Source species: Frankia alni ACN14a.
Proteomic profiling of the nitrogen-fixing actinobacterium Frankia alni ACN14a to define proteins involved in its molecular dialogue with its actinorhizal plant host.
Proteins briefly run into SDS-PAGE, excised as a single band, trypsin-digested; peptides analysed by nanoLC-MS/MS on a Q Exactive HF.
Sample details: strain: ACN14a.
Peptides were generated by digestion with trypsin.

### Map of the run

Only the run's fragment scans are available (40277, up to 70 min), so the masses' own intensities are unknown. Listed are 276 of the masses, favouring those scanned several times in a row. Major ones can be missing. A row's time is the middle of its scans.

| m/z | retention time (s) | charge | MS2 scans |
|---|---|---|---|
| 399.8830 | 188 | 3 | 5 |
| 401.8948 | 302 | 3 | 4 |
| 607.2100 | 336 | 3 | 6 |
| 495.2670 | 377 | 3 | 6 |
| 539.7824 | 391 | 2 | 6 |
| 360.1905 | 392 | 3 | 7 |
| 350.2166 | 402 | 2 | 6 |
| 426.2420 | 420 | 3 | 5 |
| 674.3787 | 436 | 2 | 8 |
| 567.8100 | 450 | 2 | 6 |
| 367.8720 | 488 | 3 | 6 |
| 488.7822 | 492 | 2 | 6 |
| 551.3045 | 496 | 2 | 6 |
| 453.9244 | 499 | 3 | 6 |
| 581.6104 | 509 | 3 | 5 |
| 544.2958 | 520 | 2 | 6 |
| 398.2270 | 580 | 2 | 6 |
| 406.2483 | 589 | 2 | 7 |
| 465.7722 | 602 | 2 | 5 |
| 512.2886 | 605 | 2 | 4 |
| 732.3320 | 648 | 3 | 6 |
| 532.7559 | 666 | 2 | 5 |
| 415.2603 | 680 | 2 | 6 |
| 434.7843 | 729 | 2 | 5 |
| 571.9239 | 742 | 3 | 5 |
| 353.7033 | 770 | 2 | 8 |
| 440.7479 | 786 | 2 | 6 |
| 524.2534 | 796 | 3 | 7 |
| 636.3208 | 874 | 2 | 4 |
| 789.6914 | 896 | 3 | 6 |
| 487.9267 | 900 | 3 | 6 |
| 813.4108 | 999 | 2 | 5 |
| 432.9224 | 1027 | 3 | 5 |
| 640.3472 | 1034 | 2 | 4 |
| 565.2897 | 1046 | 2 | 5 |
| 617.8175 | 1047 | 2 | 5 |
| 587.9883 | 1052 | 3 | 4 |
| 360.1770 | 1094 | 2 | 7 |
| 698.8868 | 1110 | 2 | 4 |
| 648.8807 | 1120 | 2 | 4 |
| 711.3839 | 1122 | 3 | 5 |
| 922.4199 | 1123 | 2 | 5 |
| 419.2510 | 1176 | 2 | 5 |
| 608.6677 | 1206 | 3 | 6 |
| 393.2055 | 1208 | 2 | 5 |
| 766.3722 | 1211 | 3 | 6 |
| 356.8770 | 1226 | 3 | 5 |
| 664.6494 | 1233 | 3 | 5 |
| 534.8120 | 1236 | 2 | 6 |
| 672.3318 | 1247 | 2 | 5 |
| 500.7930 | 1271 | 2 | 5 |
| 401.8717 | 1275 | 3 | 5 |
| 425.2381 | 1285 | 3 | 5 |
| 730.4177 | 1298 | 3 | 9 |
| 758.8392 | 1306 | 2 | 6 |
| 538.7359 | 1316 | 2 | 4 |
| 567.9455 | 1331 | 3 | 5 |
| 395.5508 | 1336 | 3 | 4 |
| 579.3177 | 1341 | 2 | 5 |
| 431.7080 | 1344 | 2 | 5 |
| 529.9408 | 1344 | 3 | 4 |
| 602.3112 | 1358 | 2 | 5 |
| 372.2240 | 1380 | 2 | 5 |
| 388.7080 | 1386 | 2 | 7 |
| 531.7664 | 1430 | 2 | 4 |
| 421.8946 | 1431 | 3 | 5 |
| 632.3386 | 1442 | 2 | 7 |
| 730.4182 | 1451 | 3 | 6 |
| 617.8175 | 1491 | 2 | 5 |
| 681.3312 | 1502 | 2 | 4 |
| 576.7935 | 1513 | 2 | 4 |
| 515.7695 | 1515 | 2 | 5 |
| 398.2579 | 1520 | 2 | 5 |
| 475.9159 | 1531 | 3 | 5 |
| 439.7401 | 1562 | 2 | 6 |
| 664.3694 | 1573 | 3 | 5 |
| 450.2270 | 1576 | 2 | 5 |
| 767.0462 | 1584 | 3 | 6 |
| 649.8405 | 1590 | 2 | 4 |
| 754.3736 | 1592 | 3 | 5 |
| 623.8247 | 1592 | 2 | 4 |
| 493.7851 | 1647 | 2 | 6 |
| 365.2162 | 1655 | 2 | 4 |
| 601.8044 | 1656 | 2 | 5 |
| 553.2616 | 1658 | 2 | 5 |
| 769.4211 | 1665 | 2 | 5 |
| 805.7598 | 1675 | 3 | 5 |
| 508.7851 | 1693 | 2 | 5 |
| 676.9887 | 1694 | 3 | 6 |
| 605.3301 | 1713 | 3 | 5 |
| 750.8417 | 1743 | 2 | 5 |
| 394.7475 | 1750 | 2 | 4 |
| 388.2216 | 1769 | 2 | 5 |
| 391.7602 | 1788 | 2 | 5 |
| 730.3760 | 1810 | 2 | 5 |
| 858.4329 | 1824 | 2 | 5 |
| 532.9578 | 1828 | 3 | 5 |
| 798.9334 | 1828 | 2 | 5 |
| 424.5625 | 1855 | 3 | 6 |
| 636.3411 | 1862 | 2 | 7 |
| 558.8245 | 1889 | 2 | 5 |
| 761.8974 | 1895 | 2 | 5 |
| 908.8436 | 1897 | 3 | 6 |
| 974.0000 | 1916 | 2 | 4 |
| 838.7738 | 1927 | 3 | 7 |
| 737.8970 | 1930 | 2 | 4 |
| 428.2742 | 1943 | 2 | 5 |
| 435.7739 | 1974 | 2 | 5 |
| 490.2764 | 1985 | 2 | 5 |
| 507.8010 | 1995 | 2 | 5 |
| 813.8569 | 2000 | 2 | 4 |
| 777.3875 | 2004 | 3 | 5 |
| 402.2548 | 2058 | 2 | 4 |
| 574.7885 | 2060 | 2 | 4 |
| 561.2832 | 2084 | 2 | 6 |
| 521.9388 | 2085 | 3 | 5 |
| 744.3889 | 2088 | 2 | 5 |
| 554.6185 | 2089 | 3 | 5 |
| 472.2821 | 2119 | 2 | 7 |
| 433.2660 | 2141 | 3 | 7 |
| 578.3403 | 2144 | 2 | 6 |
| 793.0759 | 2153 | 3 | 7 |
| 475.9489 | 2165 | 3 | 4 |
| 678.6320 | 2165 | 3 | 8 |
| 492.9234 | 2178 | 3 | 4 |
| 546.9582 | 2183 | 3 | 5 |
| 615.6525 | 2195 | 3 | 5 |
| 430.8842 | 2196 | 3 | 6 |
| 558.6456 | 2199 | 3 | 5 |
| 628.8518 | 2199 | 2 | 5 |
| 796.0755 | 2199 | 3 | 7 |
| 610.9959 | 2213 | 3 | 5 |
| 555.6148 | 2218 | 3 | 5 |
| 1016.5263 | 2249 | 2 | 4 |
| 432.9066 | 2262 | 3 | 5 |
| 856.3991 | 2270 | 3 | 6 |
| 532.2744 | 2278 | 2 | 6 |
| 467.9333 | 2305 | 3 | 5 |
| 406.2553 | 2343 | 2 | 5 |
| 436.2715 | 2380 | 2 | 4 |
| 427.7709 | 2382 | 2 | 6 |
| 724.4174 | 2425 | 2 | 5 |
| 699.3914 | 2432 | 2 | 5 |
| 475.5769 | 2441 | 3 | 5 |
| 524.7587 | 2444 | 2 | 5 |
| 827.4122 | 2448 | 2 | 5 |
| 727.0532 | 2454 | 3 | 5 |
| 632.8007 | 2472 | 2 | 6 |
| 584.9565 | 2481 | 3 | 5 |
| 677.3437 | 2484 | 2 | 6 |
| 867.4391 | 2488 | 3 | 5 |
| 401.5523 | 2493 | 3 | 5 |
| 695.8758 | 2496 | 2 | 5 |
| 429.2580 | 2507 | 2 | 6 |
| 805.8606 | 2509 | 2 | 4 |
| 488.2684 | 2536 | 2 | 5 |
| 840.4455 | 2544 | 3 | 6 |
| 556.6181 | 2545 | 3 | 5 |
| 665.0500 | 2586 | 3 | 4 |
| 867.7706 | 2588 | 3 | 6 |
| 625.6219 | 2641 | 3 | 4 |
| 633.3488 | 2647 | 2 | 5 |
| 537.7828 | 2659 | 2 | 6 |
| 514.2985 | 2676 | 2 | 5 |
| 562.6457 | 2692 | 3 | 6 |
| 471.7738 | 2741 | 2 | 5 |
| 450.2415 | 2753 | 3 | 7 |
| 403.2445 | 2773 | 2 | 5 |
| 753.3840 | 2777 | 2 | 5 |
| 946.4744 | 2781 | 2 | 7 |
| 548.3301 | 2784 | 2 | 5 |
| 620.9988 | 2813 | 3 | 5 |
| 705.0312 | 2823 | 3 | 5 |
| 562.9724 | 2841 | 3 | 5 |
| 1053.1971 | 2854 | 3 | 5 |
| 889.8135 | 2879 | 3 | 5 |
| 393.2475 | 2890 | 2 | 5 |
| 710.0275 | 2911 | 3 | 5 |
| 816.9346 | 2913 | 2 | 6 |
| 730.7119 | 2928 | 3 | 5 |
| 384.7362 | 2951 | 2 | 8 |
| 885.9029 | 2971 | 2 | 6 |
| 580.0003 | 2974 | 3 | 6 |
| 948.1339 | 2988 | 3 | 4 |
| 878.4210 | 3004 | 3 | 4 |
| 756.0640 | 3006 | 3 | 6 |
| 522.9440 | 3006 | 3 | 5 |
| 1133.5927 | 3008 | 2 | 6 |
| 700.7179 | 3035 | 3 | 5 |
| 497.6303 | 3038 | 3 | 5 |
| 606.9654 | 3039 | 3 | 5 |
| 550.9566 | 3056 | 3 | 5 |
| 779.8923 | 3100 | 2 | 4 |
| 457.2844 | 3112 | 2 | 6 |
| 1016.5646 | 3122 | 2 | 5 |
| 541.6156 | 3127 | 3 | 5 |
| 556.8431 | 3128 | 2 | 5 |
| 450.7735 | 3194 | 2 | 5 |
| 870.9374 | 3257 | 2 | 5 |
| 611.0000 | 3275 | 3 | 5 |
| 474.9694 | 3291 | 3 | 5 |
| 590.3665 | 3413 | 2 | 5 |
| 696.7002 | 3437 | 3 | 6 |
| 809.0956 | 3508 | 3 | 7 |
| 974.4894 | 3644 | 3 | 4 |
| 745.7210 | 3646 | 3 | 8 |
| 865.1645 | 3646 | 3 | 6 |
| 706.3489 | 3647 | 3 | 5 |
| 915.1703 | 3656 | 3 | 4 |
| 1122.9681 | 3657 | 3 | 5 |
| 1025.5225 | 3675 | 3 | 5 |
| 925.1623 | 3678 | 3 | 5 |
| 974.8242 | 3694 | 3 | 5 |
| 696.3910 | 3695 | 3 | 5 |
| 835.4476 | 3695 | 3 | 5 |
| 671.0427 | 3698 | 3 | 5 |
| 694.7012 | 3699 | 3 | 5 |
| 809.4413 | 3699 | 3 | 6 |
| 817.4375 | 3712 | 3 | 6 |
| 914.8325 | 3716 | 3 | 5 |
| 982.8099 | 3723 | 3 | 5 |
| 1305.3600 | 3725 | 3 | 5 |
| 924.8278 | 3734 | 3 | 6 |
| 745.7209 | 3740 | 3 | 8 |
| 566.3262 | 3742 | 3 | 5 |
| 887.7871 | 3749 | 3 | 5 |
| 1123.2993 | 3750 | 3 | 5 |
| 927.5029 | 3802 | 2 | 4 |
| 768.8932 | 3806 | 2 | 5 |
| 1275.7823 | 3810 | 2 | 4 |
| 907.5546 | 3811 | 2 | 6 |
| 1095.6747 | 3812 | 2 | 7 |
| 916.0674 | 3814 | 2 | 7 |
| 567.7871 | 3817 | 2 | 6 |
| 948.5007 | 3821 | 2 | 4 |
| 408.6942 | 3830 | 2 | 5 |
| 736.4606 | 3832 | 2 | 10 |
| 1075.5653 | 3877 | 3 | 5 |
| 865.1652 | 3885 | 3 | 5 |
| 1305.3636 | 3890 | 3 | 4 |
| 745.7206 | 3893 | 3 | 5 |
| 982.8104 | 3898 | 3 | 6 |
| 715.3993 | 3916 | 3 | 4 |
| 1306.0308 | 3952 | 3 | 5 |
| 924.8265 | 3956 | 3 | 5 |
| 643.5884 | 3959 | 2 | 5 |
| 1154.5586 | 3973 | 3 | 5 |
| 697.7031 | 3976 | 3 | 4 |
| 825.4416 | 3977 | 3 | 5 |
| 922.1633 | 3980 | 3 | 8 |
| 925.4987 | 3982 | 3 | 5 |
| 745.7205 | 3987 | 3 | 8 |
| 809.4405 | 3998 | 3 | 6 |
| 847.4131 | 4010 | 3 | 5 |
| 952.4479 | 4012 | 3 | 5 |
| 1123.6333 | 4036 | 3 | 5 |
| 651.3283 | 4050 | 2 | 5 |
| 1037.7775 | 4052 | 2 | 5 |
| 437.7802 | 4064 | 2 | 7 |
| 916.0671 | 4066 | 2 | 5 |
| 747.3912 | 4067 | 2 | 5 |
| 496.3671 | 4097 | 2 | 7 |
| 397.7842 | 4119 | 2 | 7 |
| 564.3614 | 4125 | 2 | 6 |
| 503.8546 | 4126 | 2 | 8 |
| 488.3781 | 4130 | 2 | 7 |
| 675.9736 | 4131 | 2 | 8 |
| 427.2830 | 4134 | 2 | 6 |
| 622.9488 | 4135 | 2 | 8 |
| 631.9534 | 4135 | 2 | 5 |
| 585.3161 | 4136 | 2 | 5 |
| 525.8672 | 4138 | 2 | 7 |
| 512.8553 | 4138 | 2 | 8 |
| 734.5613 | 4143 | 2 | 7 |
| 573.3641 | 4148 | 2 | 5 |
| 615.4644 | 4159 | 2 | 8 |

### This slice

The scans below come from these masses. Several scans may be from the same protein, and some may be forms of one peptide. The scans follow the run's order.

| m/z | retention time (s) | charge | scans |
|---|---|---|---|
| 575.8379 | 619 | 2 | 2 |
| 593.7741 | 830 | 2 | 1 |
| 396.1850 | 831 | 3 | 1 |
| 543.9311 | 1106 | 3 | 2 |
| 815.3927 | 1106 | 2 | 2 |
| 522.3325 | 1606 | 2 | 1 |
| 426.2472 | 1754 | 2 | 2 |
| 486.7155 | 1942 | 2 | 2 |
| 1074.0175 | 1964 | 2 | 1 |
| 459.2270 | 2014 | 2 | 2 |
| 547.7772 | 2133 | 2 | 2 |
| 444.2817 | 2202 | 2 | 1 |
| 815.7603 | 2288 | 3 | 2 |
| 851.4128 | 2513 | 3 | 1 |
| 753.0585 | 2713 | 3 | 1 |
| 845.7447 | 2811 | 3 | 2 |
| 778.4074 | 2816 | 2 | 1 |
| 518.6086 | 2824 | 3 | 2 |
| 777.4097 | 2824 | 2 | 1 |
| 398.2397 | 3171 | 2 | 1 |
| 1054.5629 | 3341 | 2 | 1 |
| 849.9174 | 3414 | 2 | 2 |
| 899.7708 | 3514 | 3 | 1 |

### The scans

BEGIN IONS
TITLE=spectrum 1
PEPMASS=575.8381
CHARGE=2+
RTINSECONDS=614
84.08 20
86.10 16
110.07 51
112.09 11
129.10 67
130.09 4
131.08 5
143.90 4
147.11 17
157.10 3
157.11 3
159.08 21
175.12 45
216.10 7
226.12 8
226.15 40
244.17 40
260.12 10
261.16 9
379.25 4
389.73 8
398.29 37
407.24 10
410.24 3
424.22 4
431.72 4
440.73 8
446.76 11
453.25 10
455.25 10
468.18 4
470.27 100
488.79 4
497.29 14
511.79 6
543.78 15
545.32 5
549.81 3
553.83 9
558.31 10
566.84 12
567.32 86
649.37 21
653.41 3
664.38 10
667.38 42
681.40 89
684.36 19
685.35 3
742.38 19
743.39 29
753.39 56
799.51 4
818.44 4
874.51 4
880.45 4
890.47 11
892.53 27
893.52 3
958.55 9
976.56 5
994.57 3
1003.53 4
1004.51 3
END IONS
Peak assignments:
  84.08 imm K-NH3
  86.10 imm L/I
  112.09 imm R-NH3
  157.11 y1-H2O
  175.12 y1
  389.73 b7^2+
  398.29 b3
  453.25 y4-NH3
  455.25 y8^2+
  470.27 y4
  488.79 b9^2+
  511.79 y9^2+
  566.84 parent-H2O^2+
  567.32 parent-NH3^2+
  653.41 a6
  664.38 b6-NH3
  681.40 b6
  753.39 y7
  958.55 b9-H2O
  976.56 b9
Top candidate: KLRPGEPPTR
How sure: firm, 99%
Protein: DNA-directed RNA polymerase subunit beta (rpoB, Q0RRT0)

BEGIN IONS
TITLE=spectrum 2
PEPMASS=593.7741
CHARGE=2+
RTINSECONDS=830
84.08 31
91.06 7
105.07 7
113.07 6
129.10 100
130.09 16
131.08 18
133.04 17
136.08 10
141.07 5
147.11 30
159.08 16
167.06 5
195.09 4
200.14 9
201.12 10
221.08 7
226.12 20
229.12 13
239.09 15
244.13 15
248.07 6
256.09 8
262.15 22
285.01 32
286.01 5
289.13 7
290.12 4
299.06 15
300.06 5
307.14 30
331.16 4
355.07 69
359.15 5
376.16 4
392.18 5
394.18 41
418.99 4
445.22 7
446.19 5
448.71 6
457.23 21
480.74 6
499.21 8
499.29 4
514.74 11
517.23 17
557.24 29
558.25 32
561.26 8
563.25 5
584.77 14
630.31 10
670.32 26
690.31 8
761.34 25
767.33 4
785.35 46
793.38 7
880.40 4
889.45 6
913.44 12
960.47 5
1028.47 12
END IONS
Peak assignments:
  84.08 imm K-NH3
  129.10 y1-H2O
  130.09 y1-NH3
  131.08 a2
  133.04 imm C(cam)
  136.08 imm Y
  141.07 b2-H2O
  147.11 y1
  159.08 b2
  201.12 int DL-CO
  229.12 int DL
  244.13 int DK
  248.07 int SC[Carbamidomethyl]
  256.09 b3-H2O
  289.13 y2-H2O
  290.12 y2-NH3
  307.14 y2
  331.16 int SDK
  376.16 y3-H2O
  392.18 int DLY
  394.18 y3
  446.19 int SDKD
  448.71 y7-NH3^2+
  457.23 y7^2+
  499.21 b5-H2O
  514.74 y8^2+
  517.23 b5
  557.24 y4
  558.25 y9^2+
  584.77 parent-H2O^2+
  630.31 b6
  670.32 y5
  767.33 y6-H2O
  785.35 y6
  793.38 b7
  880.40 b8
  913.44 y7
  1028.47 y8
Top candidate: ASDKDLYSC[Carbamidomethyl]K
How sure: firm, 99%
Protein: DNA-directed RNA polymerase subunit beta (rpoB, Q0RRT0)

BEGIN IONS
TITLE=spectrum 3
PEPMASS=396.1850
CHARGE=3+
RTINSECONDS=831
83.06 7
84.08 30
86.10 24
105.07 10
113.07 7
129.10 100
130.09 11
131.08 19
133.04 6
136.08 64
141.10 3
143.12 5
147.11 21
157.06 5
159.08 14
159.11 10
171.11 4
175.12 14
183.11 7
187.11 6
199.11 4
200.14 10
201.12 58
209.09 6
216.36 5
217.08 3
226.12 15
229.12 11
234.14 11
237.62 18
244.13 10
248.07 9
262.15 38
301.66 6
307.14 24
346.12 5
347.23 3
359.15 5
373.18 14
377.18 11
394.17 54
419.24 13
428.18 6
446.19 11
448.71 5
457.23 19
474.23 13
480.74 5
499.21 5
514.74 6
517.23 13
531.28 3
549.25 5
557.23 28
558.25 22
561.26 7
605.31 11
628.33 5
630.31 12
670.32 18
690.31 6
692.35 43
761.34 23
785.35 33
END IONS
The same neutral mass as scan 2, in a different charge state and at about the same time. Recurring here: scan 2's y2, y3, y4, y5, y6, y7^2+, y8^2+ and y9^2+.
Peak assignments:
  84.08 imm K-NH3
  86.10 imm L/I
  129.10 y1-H2O
  130.09 y1-NH3
  131.08 a2
  133.04 imm C(cam)
  136.08 imm Y
  147.11 y1
  159.08 b2
  307.14 y2
  359.15 int DKD
  394.17 y3
  446.19 int SDKD
  448.71 y7-NH3^2+
  457.23 y7^2+
  499.21 b5-H2O
  514.74 y8^2+
  517.23 b5
  549.25 y9-H2O^2+
  557.23 y4
  558.25 y9^2+
  630.31 b6
  670.32 y5
  785.35 y6
Top candidate: ASDKDLYSC[Carbamidomethyl]K
How sure: firm, 99%
Protein: DNA-directed RNA polymerase subunit beta (rpoB, Q0RRT0)
Likely also present: DLAKAESPDSR, charge 3, m/z 396.87; its peaks: y1 175.12, b2 229.12, y2 262.15, y3 377.18, y4 474.23, y5 561.26, b6 628.33, y6 690.31, y7 761.34

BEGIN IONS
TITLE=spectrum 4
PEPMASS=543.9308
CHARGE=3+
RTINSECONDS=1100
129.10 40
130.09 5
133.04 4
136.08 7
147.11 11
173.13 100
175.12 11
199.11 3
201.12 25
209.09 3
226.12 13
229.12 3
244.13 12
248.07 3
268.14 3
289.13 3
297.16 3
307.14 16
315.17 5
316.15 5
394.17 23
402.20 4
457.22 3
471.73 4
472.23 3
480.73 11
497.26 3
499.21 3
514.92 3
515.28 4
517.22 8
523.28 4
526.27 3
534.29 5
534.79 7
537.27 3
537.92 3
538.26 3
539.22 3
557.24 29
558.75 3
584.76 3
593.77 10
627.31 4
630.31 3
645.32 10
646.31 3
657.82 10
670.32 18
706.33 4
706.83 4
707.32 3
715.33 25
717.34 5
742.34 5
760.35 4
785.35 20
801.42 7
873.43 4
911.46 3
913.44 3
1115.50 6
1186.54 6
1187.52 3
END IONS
Compared with scan 2, this peptide measures about 443.24 Da heavier. Recurring here: scan 2's y1, y2, y3, y4, y5, y6, y7 and y7^2+.
Peak assignments:
  129.10 y1-H2O
  130.09 y1-NH3
  133.04 imm C(cam)
  136.08 imm Y
  147.11 y1
  173.13 a2
  201.12 b2
  229.12 int LD
  244.13 int DK
  248.07 int SC[Carbamidomethyl]
  289.13 y2-H2O
  307.14 y2
  315.17 int DKA
  316.15 b3
  394.17 y3
  402.20 int DKAS
  457.22 y7^2+
  471.73 b9-H2O^2+
  472.23 b9-NH3^2+
  480.73 b9^2+
  514.92 y13^3+
  515.28 b5
  537.27 b10^2+
  537.92 parent-H2O^3+
  538.26 parent-NH3^3+
  539.22 y4-H2O
  557.24 y4
  584.76 y10-H2O^2+
  593.77 y10^2+
  657.82 y11^2+
  670.32 y5
  706.33 y12-H2O^2+
  706.83 y12-NH3^2+
  715.33 y12^2+
  717.34 b7
  742.34 b13^2+
  785.35 y6
  913.44 y7
  1115.50 y9
  1186.54 y10
Top candidate: SLDKASDKDLYSC[Carbamidomethyl]K
How sure: firm, 99%
Protein: DNA-directed RNA polymerase subunit beta (rpoB, Q0RRT0)

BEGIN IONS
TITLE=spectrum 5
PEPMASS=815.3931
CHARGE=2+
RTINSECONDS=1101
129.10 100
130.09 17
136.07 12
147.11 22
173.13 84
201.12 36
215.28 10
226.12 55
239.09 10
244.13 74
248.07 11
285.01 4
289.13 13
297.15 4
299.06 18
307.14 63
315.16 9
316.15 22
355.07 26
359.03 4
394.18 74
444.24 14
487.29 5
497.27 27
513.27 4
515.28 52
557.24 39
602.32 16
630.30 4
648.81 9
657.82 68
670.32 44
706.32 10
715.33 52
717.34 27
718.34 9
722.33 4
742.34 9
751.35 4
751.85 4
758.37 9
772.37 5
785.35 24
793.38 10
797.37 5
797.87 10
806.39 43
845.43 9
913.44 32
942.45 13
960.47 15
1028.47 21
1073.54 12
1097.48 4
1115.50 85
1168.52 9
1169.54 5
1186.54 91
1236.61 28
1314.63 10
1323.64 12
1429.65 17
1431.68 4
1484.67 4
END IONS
The same neutral mass as scan 4, in a different charge state and at about the same time. The peaks in common include that scan's y4, y5, y6, y7, y9, y10, y11^2+ and y12^2+.
Peak assignments:
  129.10 y1-H2O
  130.09 y1-NH3
  136.07 imm Y
  147.11 y1
  173.13 a2
  201.12 b2
  244.13 int DK
  248.07 int SC[Carbamidomethyl]
  289.13 y2-H2O
  307.14 y2
  315.16 int DKA
  316.15 b3
  394.18 y3
  444.24 b4
  487.29 a5
  497.27 b5-H2O
  515.28 b5
  557.24 y4
  602.32 b6
  648.81 y11-H2O^2+
  657.82 y11^2+
  670.32 y5
  706.32 y12-H2O^2+
  715.33 y12^2+
  717.34 b7
  742.34 b13^2+
  785.35 y6
  806.39 parent-H2O^2+
  845.43 b8
  913.44 y7
  942.45 b9-H2O
  960.47 b9
  1028.47 y8
  1073.54 b10
  1097.48 y9-H2O
  1115.50 y9
  1168.52 y10-H2O
  1186.54 y10
  1236.61 b11
  1314.63 y11
  1323.64 b12
  1429.65 y12
Top candidate: SLDKASDKDLYSC[Carbamidomethyl]K
How sure: firm, 99%
Protein: DNA-directed RNA polymerase subunit beta (rpoB, Q0RRT0)

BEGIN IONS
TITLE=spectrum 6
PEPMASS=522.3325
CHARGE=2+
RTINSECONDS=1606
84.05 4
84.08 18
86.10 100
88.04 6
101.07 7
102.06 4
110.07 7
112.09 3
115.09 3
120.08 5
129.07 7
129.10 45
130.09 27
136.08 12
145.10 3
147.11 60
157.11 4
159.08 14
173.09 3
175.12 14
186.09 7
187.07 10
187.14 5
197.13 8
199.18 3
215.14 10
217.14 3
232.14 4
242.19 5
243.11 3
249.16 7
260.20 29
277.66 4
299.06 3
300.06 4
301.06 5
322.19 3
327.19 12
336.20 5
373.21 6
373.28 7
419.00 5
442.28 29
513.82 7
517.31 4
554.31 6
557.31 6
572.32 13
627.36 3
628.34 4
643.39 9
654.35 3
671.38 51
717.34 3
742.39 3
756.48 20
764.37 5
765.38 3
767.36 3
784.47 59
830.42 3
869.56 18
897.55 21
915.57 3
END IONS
Peak assignments:
  84.05 imm Q-NH3
  84.08 imm K-NH3
  86.10 imm L/I
  101.07 imm Q
  112.09 imm R-NH3
  129.10 y1-H2O
  130.09 y1-NH3
  147.11 y1
  242.19 y2-H2O
  260.20 y2
  277.66 b5-H2O^2+
  327.19 b6-H2O^2+
  336.20 b6^2+
  373.28 y3
  513.82 parent-NH3^2+
  554.31 b5-H2O
  572.32 b5
  643.39 a6
  654.35 b6-NH3
  671.38 b6
  756.48 a7
  784.47 b7
  869.56 a8
  897.55 b8
Top candidate: RQSVTVLLK
How sure: firm, 99%
Protein: DNA-directed RNA polymerase subunit beta (rpoB, Q0RRT0)

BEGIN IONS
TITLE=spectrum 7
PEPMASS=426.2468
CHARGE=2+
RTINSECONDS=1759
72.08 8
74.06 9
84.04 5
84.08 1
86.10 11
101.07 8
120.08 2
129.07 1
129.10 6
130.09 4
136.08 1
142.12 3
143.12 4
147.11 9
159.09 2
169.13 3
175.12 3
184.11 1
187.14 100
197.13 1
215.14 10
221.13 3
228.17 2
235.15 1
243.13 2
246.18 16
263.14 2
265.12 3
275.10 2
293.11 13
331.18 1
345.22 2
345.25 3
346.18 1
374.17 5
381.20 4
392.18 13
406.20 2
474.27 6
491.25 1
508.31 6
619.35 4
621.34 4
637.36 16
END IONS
Peak assignments:
  72.08 imm V
  74.06 a1
  84.04 imm E-H2O
  84.08 imm K-NH3
  86.10 imm L/I
  129.10 y1-H2O
  130.09 y1-NH3
  136.08 imm Y
  147.11 y1
  187.14 a2
  197.13 b2-H2O
  215.14 b2
  228.17 y2-H2O
  235.15 int YV-CO
  243.13 int IE
  246.18 y2
  263.14 int YV
  265.12 int EY-CO
  275.10 int EY-H2O
  293.11 int EY
  345.25 y3
  374.17 int EYV-H2O
  392.18 int EYV
  406.20 int IEY
  491.25 int EYVV
  508.31 y4
  619.35 y5-H2O
  637.36 y5
Top candidate: TIEYVVK
How sure: firm, 99%
Protein: DNA-directed RNA polymerase subunit beta (rpoB, Q0RRT0)

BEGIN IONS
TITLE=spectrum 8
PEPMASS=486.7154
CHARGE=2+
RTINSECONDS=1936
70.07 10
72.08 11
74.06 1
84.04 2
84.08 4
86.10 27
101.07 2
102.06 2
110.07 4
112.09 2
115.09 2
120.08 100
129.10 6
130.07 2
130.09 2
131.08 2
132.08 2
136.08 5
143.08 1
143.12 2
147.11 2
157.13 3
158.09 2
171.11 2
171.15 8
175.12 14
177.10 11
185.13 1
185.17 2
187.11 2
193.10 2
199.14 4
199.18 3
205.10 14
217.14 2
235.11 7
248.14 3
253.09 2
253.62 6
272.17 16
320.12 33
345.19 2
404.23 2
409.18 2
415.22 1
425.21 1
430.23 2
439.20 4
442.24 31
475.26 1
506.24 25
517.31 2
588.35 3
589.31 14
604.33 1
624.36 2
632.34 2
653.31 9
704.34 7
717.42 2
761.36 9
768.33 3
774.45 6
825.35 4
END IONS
Peak assignments:
  70.07 imm P
  112.09 imm R-NH3
  120.08 imm F
  158.09 y1-NH3
  175.12 y1
  177.10 a2
  205.10 b2
  253.62 y4^2+
  320.12 b3
  345.19 y3-CH4SO
  409.18 y3
  442.24 y4-CH4SO
  506.24 y4
  589.31 y5-CH4SO
  653.31 y5
  704.34 y6-CH4SO
  761.36 y7-CH4SO
  768.33 y6
  825.35 y7
Top candidate: FGDFPSM[Oxidation]R
How sure: firm, 99%
Protein: DNA-directed RNA polymerase subunit beta (rpoB, Q0RRT0)
Likely also present: VVSVALSAAR, charge 2, m/z 486.80; its peaks: b2 199.14, y4 404.23, y5 517.31, y6 588.35, y8 774.45

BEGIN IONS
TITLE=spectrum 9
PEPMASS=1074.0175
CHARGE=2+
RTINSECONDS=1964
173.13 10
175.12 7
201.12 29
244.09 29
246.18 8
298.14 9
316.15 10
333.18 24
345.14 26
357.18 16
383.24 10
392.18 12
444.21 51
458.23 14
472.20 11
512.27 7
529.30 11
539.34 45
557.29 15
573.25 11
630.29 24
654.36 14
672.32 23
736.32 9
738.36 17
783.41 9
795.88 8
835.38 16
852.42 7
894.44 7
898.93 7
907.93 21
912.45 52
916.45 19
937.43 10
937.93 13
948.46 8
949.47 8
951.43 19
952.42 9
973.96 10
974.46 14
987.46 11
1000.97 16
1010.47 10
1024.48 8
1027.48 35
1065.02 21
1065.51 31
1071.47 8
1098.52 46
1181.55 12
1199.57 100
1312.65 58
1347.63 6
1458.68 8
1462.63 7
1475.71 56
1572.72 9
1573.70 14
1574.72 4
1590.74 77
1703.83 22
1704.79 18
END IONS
Peak assignments:
  173.13 a2
  201.12 b2
  244.09 int DQ
  246.18 y2
  298.14 b3-H2O
  316.15 b3
  345.14 int TDQ
  357.18 int DQI
  383.24 y3
  444.21 b4
  458.23 int TDQI
  472.20 int DQID
  529.30 a5
  539.34 y4
  557.29 b5
  654.36 y5
  672.32 b6
  738.36 y12^2+
  783.41 y6
  795.88 y13^2+
  835.38 b7
  852.42 y14^2+
  894.44 y7-H2O
  907.93 y15-NH3^2+
  912.45 y7
  916.45 y15^2+
  948.46 b8
  951.43 b16^2+
  973.96 y16^2+
  974.46 y16^2+ iso1
  1000.97 b17^2+
  1010.47 y8-NH3
  1024.48 y17^2+
  1027.48 y8
  1065.02 parent-H2O^2+
  1065.51 parent-NH3^2+
  1098.52 y9
  1181.55 y10-H2O
  1199.57 y10
  1312.65 y11
  1458.68 y12-NH3
  1475.71 y12
  1572.72 y13-H2O
  1590.74 y13
  1703.83 y14
Top candidate: VTDQIDYLTADEEDRHVK
How sure: firm, 99%
Protein: DNA-directed RNA polymerase subunit beta (rpoB, Q0RRT0)

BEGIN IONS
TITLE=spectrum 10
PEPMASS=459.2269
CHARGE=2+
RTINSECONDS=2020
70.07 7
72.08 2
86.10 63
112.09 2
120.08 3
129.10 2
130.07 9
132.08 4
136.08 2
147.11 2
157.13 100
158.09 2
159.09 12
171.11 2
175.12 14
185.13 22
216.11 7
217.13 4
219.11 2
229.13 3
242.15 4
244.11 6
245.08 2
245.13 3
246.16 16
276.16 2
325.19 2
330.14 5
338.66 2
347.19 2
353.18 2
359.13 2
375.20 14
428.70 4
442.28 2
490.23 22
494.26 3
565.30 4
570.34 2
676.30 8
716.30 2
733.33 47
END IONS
Peak assignments:
  86.10 imm L/I
  112.09 imm R-NH3
  157.13 a2
  158.09 y1-NH3
  159.09 imm W
  171.11 int LG
  175.12 y1
  185.13 b2
  216.11 int GW-CO
  229.13 y2-NH3
  242.15 b3
  244.11 int GW
  245.08 int DE
  246.16 y2
  330.14 y5-NH3^2+
  338.66 y5^2+
  359.13 int GWD
  375.20 y3
  490.23 y4
  676.30 y5
  716.30 y6-NH3
  733.33 y6
Top candidate: ALGWDEAR
How sure: firm, 99%
Protein: DNA-directed RNA polymerase subunit beta (rpoB, Q0RRT0)

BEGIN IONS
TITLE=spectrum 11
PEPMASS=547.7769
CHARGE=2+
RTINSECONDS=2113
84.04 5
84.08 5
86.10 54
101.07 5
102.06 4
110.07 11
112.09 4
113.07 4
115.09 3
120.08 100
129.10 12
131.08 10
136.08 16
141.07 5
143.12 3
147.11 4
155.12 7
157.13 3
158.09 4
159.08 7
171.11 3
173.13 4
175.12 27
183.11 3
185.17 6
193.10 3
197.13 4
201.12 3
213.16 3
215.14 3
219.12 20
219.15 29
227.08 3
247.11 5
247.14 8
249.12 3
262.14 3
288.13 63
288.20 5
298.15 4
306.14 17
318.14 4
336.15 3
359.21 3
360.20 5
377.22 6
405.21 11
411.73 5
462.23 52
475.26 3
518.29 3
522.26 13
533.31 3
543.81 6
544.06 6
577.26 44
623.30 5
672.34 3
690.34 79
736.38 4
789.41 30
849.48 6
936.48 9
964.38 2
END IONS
Peak assignments:
  84.04 imm E-H2O
  86.10 imm L/I
  102.06 imm E
  112.09 imm R-NH3
  120.08 imm F
  131.08 a2
  141.07 b2-H2O
  158.09 y1-NH3
  159.08 b2
  175.12 y1
  185.17 int VI-CO
  213.16 int VI
  219.15 int FV-CO
  247.14 int FV
  249.12 int TF
  288.13 b3-H2O
  306.14 b3
  377.22 a4
  405.21 b4
  462.23 y4
  475.26 int FVIN[Deamidated]
  518.29 b5
  577.26 y5
  672.34 b7-H2O
  690.34 b7
  789.41 y7
  936.48 y8
Top candidate: GTFVIN[Deamidated]GTER
How sure: firm, 99%
Protein: DNA-directed RNA polymerase subunit beta (rpoB, Q0RRT0)

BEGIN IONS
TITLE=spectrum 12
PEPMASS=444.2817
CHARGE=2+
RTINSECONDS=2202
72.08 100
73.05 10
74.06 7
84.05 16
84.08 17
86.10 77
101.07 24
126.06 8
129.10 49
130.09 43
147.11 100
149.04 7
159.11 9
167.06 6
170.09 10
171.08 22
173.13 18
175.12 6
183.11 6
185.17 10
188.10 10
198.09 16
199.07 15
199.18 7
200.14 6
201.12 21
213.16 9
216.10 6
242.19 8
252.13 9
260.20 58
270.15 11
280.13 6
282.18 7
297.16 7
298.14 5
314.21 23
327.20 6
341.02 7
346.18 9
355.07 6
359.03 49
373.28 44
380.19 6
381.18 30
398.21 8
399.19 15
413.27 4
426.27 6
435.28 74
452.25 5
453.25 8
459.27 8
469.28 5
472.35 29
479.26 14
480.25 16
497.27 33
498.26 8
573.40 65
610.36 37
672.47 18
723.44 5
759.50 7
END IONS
Compared with scan 6, this peptide measures about 156.10 Da lighter. Recurring here: that scan's y1, y2 and y3.
Peak assignments:
  72.08 imm V
  74.06 imm T
  84.05 imm Q-NH3
  84.08 imm K-NH3
  86.10 imm L/I
  101.07 a1
  129.10 y1-H2O
  130.09 y1-NH3
  147.11 y1
  173.13 int VT-CO
  183.11 int VT-H2O
  185.17 int VL-CO
  188.10 a2
  198.09 b2-H2O
  199.07 b2-NH3
  201.12 int VT
  213.16 int VL
  216.10 b2
  242.19 y2-H2O
  260.20 y2
  297.16 b3-H2O
  298.14 b3-NH3
  314.21 int TVL
  373.28 y3
  398.21 b4-H2O
  399.19 b4-NH3
  413.27 int VTVL
  435.28 parent-H2O^2+
  472.35 y4
  497.27 b5-H2O
  573.40 y5
  610.36 b6-H2O
  672.47 y6
  723.44 b7-H2O
  759.50 y7
Top candidate: QSVTVLLK
How sure: firm, 99%
Protein: DNA-directed RNA polymerase subunit beta (rpoB, Q0RRT0)

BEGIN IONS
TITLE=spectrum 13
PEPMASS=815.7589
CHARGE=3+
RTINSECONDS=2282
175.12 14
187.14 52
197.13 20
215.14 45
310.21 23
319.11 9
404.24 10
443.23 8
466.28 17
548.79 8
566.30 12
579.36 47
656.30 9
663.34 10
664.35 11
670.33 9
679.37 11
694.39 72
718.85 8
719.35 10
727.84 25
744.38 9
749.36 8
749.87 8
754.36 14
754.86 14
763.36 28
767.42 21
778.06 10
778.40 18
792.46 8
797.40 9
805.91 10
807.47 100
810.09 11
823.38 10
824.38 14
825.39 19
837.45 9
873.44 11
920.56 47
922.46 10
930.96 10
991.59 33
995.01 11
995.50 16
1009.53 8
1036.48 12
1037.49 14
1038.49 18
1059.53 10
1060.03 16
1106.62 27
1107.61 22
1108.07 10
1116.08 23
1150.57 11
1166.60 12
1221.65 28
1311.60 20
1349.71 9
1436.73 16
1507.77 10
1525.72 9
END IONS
Peak assignments:
  187.14 a2
  197.13 b2-H2O
  215.14 b2
  310.21 b3-H2O
  404.24 y6^2+
  466.28 y3
  548.79 b10^2+
  579.36 y4
  670.33 b12^2+
  694.39 y5
  718.85 b13-H2O^2+
  719.35 b13-H2O^2+ iso1
  727.84 b13^2+
  744.38 y19^3+
  754.36 b14-H2O^2+
  754.86 b14-NH3^2+
  763.36 b14^2+
  778.06 y20^3+
  778.40 y20^3+ iso1
  807.47 y6
  810.09 parent-NH3^3+
  837.45 b7
  873.44 y15^2+
  920.56 y7
  922.46 y16-NH3^2+
  930.96 y16^2+
  991.59 y8
  995.01 y17^2+
  1009.53 b9
  1059.53 y18^2+
  1060.03 y18^2+ iso1
  1106.62 y9
  1116.08 y19^2+
  1166.60 y20^2+
  1221.65 y10
  1349.71 y11
  1436.73 y12
  1507.77 y13
  1525.72 b14
Top candidate: ITLEKDHTASQDDALLDIYRK
How sure: firm, 99%
Protein: DNA-directed RNA polymerase subunit beta (rpoB, Q0RRT0)

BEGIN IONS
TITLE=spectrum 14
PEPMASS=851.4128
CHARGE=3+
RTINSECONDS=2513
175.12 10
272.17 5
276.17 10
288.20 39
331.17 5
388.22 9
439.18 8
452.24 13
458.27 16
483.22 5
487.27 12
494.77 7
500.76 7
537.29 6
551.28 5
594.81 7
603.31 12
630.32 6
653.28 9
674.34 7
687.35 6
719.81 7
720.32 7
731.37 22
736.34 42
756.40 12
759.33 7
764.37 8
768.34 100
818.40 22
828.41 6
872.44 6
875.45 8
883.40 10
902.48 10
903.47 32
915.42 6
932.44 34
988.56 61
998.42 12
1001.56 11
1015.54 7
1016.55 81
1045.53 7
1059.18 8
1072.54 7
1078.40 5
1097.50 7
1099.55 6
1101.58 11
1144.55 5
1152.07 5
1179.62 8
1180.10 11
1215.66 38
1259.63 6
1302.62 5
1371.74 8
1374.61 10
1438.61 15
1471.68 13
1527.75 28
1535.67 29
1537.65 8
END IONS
Peak assignments:
  175.12 y1
  272.17 y2
  439.18 int PPDE
  452.24 b8^2+
  458.27 y4
  653.28 int PPDEVD
  719.81 y12^2+
  736.34 y13-CH4SO^2+
  756.40 b7
  759.33 y13-H2O^2+
  768.34 y13^2+
  883.40 y7
  903.47 b8
  988.56 a9
  998.42 y8
  1016.55 b9
  1097.50 y9
  1374.61 y12-CH4SO
  1438.61 y12
  1471.68 y13-CH4SO
  1535.67 y13
Top candidate: RKGGEVEFIPPDEVDYM[Oxidation]DVSPR via the M+1 peak
How sure: firm, 99%
Protein: DNA-directed RNA polymerase subunit beta (rpoB, Q0RRT0)

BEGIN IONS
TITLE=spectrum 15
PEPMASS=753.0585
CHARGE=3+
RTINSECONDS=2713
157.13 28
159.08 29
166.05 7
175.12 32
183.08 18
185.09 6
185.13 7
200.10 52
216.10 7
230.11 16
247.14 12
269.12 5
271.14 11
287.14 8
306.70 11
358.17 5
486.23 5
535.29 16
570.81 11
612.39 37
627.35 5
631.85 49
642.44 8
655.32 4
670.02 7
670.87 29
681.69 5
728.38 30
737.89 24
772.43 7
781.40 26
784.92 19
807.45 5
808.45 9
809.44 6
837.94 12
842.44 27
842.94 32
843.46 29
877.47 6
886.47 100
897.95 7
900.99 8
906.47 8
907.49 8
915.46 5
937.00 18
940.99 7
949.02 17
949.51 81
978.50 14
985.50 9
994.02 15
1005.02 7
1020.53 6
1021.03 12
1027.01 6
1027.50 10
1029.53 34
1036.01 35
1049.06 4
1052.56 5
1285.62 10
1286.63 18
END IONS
Peak assignments:
  175.12 y1
  183.08 b2-NH3
  200.10 b2
  269.12 int ANT-H2O
  271.14 b3
  287.14 int ANT
  486.23 b5
  631.85 y11^2+
  642.44 y5
  737.89 y13^2+
  781.40 y14^2+
  837.94 y15^2+
  877.47 y16-H2O^2+
  886.47 y16^2+
  937.00 y17^2+
  985.50 y18-NH3^2+
  994.02 y18^2+
  1020.53 y19-H2O^2+
  1021.03 y19-NH3^2+
  1029.53 y19^2+
Top candidate: AQANTPLSPDGTFAEDRVLVR
How sure: firm, 99%
Protein: DNA-directed RNA polymerase subunit beta (rpoB, Q0RRT0)

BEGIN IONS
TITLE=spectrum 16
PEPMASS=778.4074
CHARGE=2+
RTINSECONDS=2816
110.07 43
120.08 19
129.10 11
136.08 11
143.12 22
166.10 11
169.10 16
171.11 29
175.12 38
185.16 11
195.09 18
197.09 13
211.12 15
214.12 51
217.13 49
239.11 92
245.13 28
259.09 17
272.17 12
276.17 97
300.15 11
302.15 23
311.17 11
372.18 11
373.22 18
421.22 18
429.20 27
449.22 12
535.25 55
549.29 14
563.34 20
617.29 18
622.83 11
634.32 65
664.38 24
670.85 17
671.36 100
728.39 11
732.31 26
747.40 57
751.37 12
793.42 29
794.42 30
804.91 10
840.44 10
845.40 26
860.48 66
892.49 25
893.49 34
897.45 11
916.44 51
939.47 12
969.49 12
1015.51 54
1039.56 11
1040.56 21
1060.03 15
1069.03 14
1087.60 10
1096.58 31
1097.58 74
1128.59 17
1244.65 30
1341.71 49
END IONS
Peak assignments:
  120.08 imm F
  129.10 y1-H2O
  136.08 imm Y
  197.09 b2-NH3
  214.12 b2
  311.17 b3
  563.34 y4
  664.38 y5
  670.85 y11^2+
  671.36 y11^2+ iso1
  793.42 y6
  794.42 y6 iso1
  892.49 y7
  893.49 y7 iso1
  1039.56 y8
  1040.56 y8 iso1
  1096.58 y9
  1097.58 y9 iso1
Top candidate: VNPFGFVETPYRK via the M+2 peak
How sure: good, 90%
Protein: DNA-directed RNA polymerase subunit beta (rpoB, Q0RRT0)

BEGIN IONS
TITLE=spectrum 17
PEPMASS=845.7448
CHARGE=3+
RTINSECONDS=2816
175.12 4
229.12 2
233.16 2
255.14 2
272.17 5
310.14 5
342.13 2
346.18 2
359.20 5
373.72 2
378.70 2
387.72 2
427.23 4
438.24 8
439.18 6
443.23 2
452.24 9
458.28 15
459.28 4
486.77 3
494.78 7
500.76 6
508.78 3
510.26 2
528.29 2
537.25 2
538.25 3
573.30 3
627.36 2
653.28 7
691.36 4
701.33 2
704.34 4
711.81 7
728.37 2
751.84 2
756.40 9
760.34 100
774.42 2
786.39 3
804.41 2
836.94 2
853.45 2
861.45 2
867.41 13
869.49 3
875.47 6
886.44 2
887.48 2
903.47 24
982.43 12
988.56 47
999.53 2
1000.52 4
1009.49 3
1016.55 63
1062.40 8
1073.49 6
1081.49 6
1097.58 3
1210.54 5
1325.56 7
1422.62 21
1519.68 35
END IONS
Peak assignments:
  175.12 y1
  229.12 int EV
  255.14 y2-NH3
  272.17 y2
  310.14 int PPD
  342.13 int PDE
  359.20 y3
  378.70 b7^2+
  439.18 int PPDE
  443.23 b8-H2O^2+
  452.24 b8^2+
  508.78 b9^2+
  528.29 b5
  538.25 int PPDEV
  573.30 y5
  627.36 b6
  653.28 int PPDEVD
  704.34 y6
  711.81 y12^2+
  756.40 b7
  760.34 y13^2+
  867.41 y7
  875.47 a8
  886.44 b8-NH3
  903.47 b8
  982.43 y8
  988.56 a9
  999.53 b9-NH3
  1016.55 b9
  1081.49 y9
  1210.54 y10
  1325.56 y11
  1422.62 y12
  1519.68 y13
Top candidate: RKGGEVEFIPPDEVDYMDVSPR
How sure: firm, 99%
Protein: DNA-directed RNA polymerase subunit beta (rpoB, Q0RRT0)

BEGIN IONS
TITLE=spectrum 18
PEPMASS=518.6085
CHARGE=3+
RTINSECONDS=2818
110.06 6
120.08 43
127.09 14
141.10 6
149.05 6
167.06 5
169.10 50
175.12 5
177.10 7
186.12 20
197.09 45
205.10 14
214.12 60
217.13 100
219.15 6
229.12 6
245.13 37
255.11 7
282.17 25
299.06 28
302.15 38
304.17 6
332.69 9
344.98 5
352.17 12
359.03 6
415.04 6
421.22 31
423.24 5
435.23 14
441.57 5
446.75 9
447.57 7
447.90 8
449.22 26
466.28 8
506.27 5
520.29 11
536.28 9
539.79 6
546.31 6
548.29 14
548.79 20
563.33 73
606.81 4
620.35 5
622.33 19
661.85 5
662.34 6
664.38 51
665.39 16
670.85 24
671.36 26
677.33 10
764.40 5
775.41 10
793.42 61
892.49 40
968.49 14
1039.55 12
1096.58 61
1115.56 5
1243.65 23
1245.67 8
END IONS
Peak assignments:
  120.08 imm F
  177.10 int FG-CO
  186.12 a2
  197.09 b2-NH3
  205.10 int FG
  214.12 b2
  217.13 int PF-CO
  229.12 int VE
  245.13 int PF
  282.17 y4^2+
  302.15 int PFG
  304.17 int GFV
  332.69 y5^2+
  352.17 int FGF
  446.75 y7^2+
  447.57 y11^3+
  447.90 y11^3+ iso1
  449.22 int PFGF
  466.28 y3
  520.29 y8^2+
  539.79 y9-H2O^2+
  546.31 y4-NH3
  548.29 int PFGFV
  548.79 y9^2+
  563.33 y4
  622.33 y10^2+
  661.85 y11-H2O^2+
  664.38 y5
  670.85 y11^2+
  671.36 y11^2+ iso1
  677.33 int PFGFVE
  775.41 y6-H2O
  793.42 y6
  892.49 y7
  1039.55 y8
  1096.58 y9
  1243.65 y10
Top candidate: VNPFGFVETPYRK
How sure: firm, 99%
Protein: DNA-directed RNA polymerase subunit beta (rpoB, Q0RRT0)

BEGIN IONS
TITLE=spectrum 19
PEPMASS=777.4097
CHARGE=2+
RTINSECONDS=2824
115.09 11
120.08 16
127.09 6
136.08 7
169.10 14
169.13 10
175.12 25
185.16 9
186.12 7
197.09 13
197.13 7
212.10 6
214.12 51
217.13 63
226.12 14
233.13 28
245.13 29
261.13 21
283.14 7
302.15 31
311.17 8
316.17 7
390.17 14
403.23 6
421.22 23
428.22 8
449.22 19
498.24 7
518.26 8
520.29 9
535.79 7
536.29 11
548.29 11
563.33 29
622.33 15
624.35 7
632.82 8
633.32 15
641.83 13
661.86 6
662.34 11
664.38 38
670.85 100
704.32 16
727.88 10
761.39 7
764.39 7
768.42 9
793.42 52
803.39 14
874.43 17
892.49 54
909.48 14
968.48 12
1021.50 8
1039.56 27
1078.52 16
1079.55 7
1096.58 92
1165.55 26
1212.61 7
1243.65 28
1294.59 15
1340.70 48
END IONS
The same neutral mass as scan 18, in a different charge state and at about the same time. Recurring here: scan 18's y5, y6, y7, y8, y9, y10, y10^2+ and y11^2+.
Peak assignments:
  120.08 imm F
  136.08 imm Y
  186.12 a2
  197.09 b2-NH3
  212.10 int NP
  214.12 b2
  217.13 int PF-CO
  245.13 int PF
  302.15 int PFG
  311.17 b3
  449.22 int PFGF
  498.24 b5-NH3
  548.29 int PFGFV
  563.33 y4
  622.33 y10^2+
  664.38 y5
  670.85 y11^2+
  727.88 y12^2+
  761.39 b7
  793.42 y6
  892.49 y7
  1039.56 y8
  1079.55 y9-NH3
  1096.58 y9
  1243.65 y10
  1340.70 y11
Top candidate: VNPFGFVETPYRK
How sure: firm, 99%
Protein: DNA-directed RNA polymerase subunit beta (rpoB, Q0RRT0)

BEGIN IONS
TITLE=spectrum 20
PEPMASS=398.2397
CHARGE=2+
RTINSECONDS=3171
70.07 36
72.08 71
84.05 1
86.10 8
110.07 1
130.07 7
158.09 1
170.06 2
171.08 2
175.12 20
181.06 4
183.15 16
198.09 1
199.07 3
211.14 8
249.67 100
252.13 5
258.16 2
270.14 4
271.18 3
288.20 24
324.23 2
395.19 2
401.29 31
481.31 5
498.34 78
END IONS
Peak assignments:
  70.07 imm P
  72.08 imm V
  84.05 a1
  86.10 imm L/I
  158.09 y1-NH3
  171.08 a2
  175.12 y1
  181.06 b2-H2O
  183.15 int PL-CO
  199.07 b2
  211.14 int PL
  249.67 y4^2+
  270.14 a3
  271.18 y2-NH3
  288.20 y2
  324.23 int PLL
  395.19 b4
  401.29 y3
  481.31 y4-NH3
  498.34 y4
Top candidate: [Gln->pyro-Glu]-QSVPLLR
How sure: firm, 99%
Protein: DNA-directed RNA polymerase subunit beta (rpoB, Q0RRT0)

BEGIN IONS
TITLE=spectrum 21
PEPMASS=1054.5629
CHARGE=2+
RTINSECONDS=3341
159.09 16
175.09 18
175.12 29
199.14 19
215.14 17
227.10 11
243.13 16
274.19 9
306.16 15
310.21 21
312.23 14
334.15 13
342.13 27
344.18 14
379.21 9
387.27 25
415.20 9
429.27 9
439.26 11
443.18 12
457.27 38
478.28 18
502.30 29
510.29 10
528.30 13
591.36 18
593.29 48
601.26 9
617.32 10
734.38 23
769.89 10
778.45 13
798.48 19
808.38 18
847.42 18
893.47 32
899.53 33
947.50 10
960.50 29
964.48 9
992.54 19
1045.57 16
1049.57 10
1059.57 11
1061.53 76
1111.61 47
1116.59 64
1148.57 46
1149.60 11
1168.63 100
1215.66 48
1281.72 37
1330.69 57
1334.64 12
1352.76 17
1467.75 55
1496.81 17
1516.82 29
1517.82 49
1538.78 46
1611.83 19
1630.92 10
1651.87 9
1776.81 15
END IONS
Peak assignments:
  175.12 y1
  215.14 b2
  243.13 int LE
  274.19 y2
  310.21 b3-H2O
  344.18 int TLE
  387.27 y3
  429.27 a4
  439.26 b4-H2O
  457.27 b4
  502.30 y4
  617.32 y5
  734.38 y13^2+
  769.89 y14^2+
  778.45 b7
  847.42 y7
  893.47 b8
  947.50 y17^2+
  960.50 y8
  992.54 b9
  1045.57 parent-H2O^2+
  1049.57 b10
  1059.57 y9
  1116.59 y10
  1215.66 y11
  1330.69 y12
  1467.75 y13
  1538.78 y14
  1651.87 y15
Top candidate: LTLEIAHDVGVLTEDDIVR
How sure: firm, 99%
Protein: DNA-directed RNA polymerase subunit beta (rpoB, Q0RRT0)
Likely also present: FWPEDTWSPGVSQPSFDK, charge 2, m/z 1055.48; its peaks: b2 334.15, y5 593.29, y7 808.38, y10 1061.53, y12 1334.64, y16 1776.81

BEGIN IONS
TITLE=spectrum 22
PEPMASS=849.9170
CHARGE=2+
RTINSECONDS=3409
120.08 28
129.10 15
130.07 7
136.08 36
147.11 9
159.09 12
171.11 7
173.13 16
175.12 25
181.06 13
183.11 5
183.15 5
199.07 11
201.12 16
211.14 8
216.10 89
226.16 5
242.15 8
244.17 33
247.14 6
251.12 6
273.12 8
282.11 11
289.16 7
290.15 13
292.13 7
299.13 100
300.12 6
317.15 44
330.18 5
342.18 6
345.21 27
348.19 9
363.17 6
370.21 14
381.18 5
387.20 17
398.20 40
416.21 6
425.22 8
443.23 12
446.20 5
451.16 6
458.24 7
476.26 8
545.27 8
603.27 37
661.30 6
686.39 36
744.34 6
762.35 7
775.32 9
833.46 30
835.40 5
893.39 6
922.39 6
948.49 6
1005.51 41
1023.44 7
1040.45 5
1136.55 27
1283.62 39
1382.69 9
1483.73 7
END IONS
Peak assignments:
  120.08 imm F
  129.10 y1-H2O
  147.11 y1
  173.13 int TV-CO
  183.11 int TV-H2O
  183.15 int PL-CO
  199.07 b2-NH3
  201.12 int TV
  211.14 int PL
  216.10 b2
  226.16 y2-H2O
  244.17 y2
  247.14 int VF
  299.13 b3-H2O
  300.12 b3-NH3
  317.15 b3
  330.18 int TVF-H2O
  342.18 int PLM
  345.21 y3
  348.19 int TVF
  398.20 b4-H2O
  416.21 b4
  443.23 int PLMT
  451.16 int FMGD
  458.24 y4-H2O
  476.26 y4
  545.27 b5-H2O
  686.39 y6
  833.46 y7
  948.49 y8
  1005.51 y9
  1136.55 y10
  1283.62 y11
  1382.69 y12
  1483.73 y13
Top candidate: SQTVFMGDFPLMTPK
How sure: firm, 99%
Protein: DNA-directed RNA polymerase subunit beta (rpoB, Q0RRT0)
Likely also present: GAYFDWAGEKWDVTFGDPTDDR, charge 3, m/z 850.04; its peaks: y1 175.12, y2 290.15, b3 292.13, y5 603.27, y7 775.32, y8 922.39, y9 1023.44

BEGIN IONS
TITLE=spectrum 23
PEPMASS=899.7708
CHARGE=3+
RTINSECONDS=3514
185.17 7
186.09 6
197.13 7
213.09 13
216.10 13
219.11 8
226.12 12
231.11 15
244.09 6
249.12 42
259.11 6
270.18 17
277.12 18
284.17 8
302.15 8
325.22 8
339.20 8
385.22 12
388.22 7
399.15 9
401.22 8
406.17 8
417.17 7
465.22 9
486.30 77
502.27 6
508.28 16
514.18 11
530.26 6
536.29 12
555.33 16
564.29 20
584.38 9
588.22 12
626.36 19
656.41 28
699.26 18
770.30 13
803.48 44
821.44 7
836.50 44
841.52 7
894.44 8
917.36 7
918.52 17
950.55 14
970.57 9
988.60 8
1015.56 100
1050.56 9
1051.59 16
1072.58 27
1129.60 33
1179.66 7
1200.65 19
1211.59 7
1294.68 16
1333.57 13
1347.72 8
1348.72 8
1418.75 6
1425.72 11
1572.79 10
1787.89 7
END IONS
Peak assignments:
  249.12 a2
  259.11 b2-H2O
  277.12 b2
  284.17 y2
  339.20 int PLAG
  385.22 y3
  406.17 b3-H2O
  626.36 y6
  836.50 y8
  894.44 y16^2+
  950.55 y9
  1051.59 y10
  1179.66 y11
  1294.68 y12
  1425.72 y13
  1572.79 y14
  1787.89 y16
Top candidate: EFFGTSQLSQFMDQTNPLAGLTHK
How sure: firm, 99%
Protein: DNA-directed RNA polymerase subunit beta (rpoB, Q0RRT0)

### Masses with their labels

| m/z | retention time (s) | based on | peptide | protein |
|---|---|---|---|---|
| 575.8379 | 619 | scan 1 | KLRPGEPPTR | rpoB |
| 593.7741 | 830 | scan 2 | ASDKDLYSC[Carbamidomethyl]K | rpoB |
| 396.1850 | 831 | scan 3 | ASDKDLYSC[Carbamidomethyl]K | rpoB |
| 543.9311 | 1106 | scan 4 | SLDKASDKDLYSC[Carbamidomethyl]K | rpoB |
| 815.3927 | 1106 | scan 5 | SLDKASDKDLYSC[Carbamidomethyl]K | rpoB |
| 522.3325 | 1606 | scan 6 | RQSVTVLLK | rpoB |
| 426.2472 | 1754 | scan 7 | TIEYVVK | rpoB |
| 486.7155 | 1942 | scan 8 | FGDFPSM[Oxidation]R | rpoB |
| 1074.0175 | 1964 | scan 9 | VTDQIDYLTADEEDRHVK | rpoB |
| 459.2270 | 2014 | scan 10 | ALGWDEAR | rpoB |
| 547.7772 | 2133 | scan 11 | GTFVIN[Deamidated]GTER | rpoB |
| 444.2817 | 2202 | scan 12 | QSVTVLLK | rpoB |
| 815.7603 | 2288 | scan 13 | ITLEKDHTASQDDALLDIYRK | rpoB |
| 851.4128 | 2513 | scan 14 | RKGGEVEFIPPDEVDYM[Oxidation]DVSPR via the M+1 peak | rpoB |
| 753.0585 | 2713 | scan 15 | AQANTPLSPDGTFAEDRVLVR | rpoB |
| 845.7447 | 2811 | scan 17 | RKGGEVEFIPPDEVDYMDVSPR | rpoB |
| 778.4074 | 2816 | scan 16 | VNPFGFVETPYRK via the M+2 peak | rpoB |
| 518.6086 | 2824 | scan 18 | VNPFGFVETPYRK | rpoB |
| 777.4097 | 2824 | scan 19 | VNPFGFVETPYRK | rpoB |
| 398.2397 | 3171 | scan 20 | [Gln->pyro-Glu]-QSVPLLR | rpoB |
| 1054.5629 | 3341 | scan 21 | LTLEIAHDVGVLTEDDIVR | rpoB |
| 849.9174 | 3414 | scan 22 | SQTVFMGDFPLMTPK | rpoB |
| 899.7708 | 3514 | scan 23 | EFFGTSQLSQFMDQTNPLAGLTHK | rpoB |

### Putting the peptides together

- Scans 1, 2, 3, 4, 5, 6, 7, 8, 9, 10, 11, 12, 13, 14, 15, 16, 17, 18, 19, 20, 21, 22 and 23: 18 peptides of DNA-directed RNA polymerase subunit beta (rpoB, Q0RRT0). These scans cover residues 125-149, 166-179, 207-223, 228-265, 296-321, 395-418, 472-484, 490-550 and 580-586 of its 1141 residues.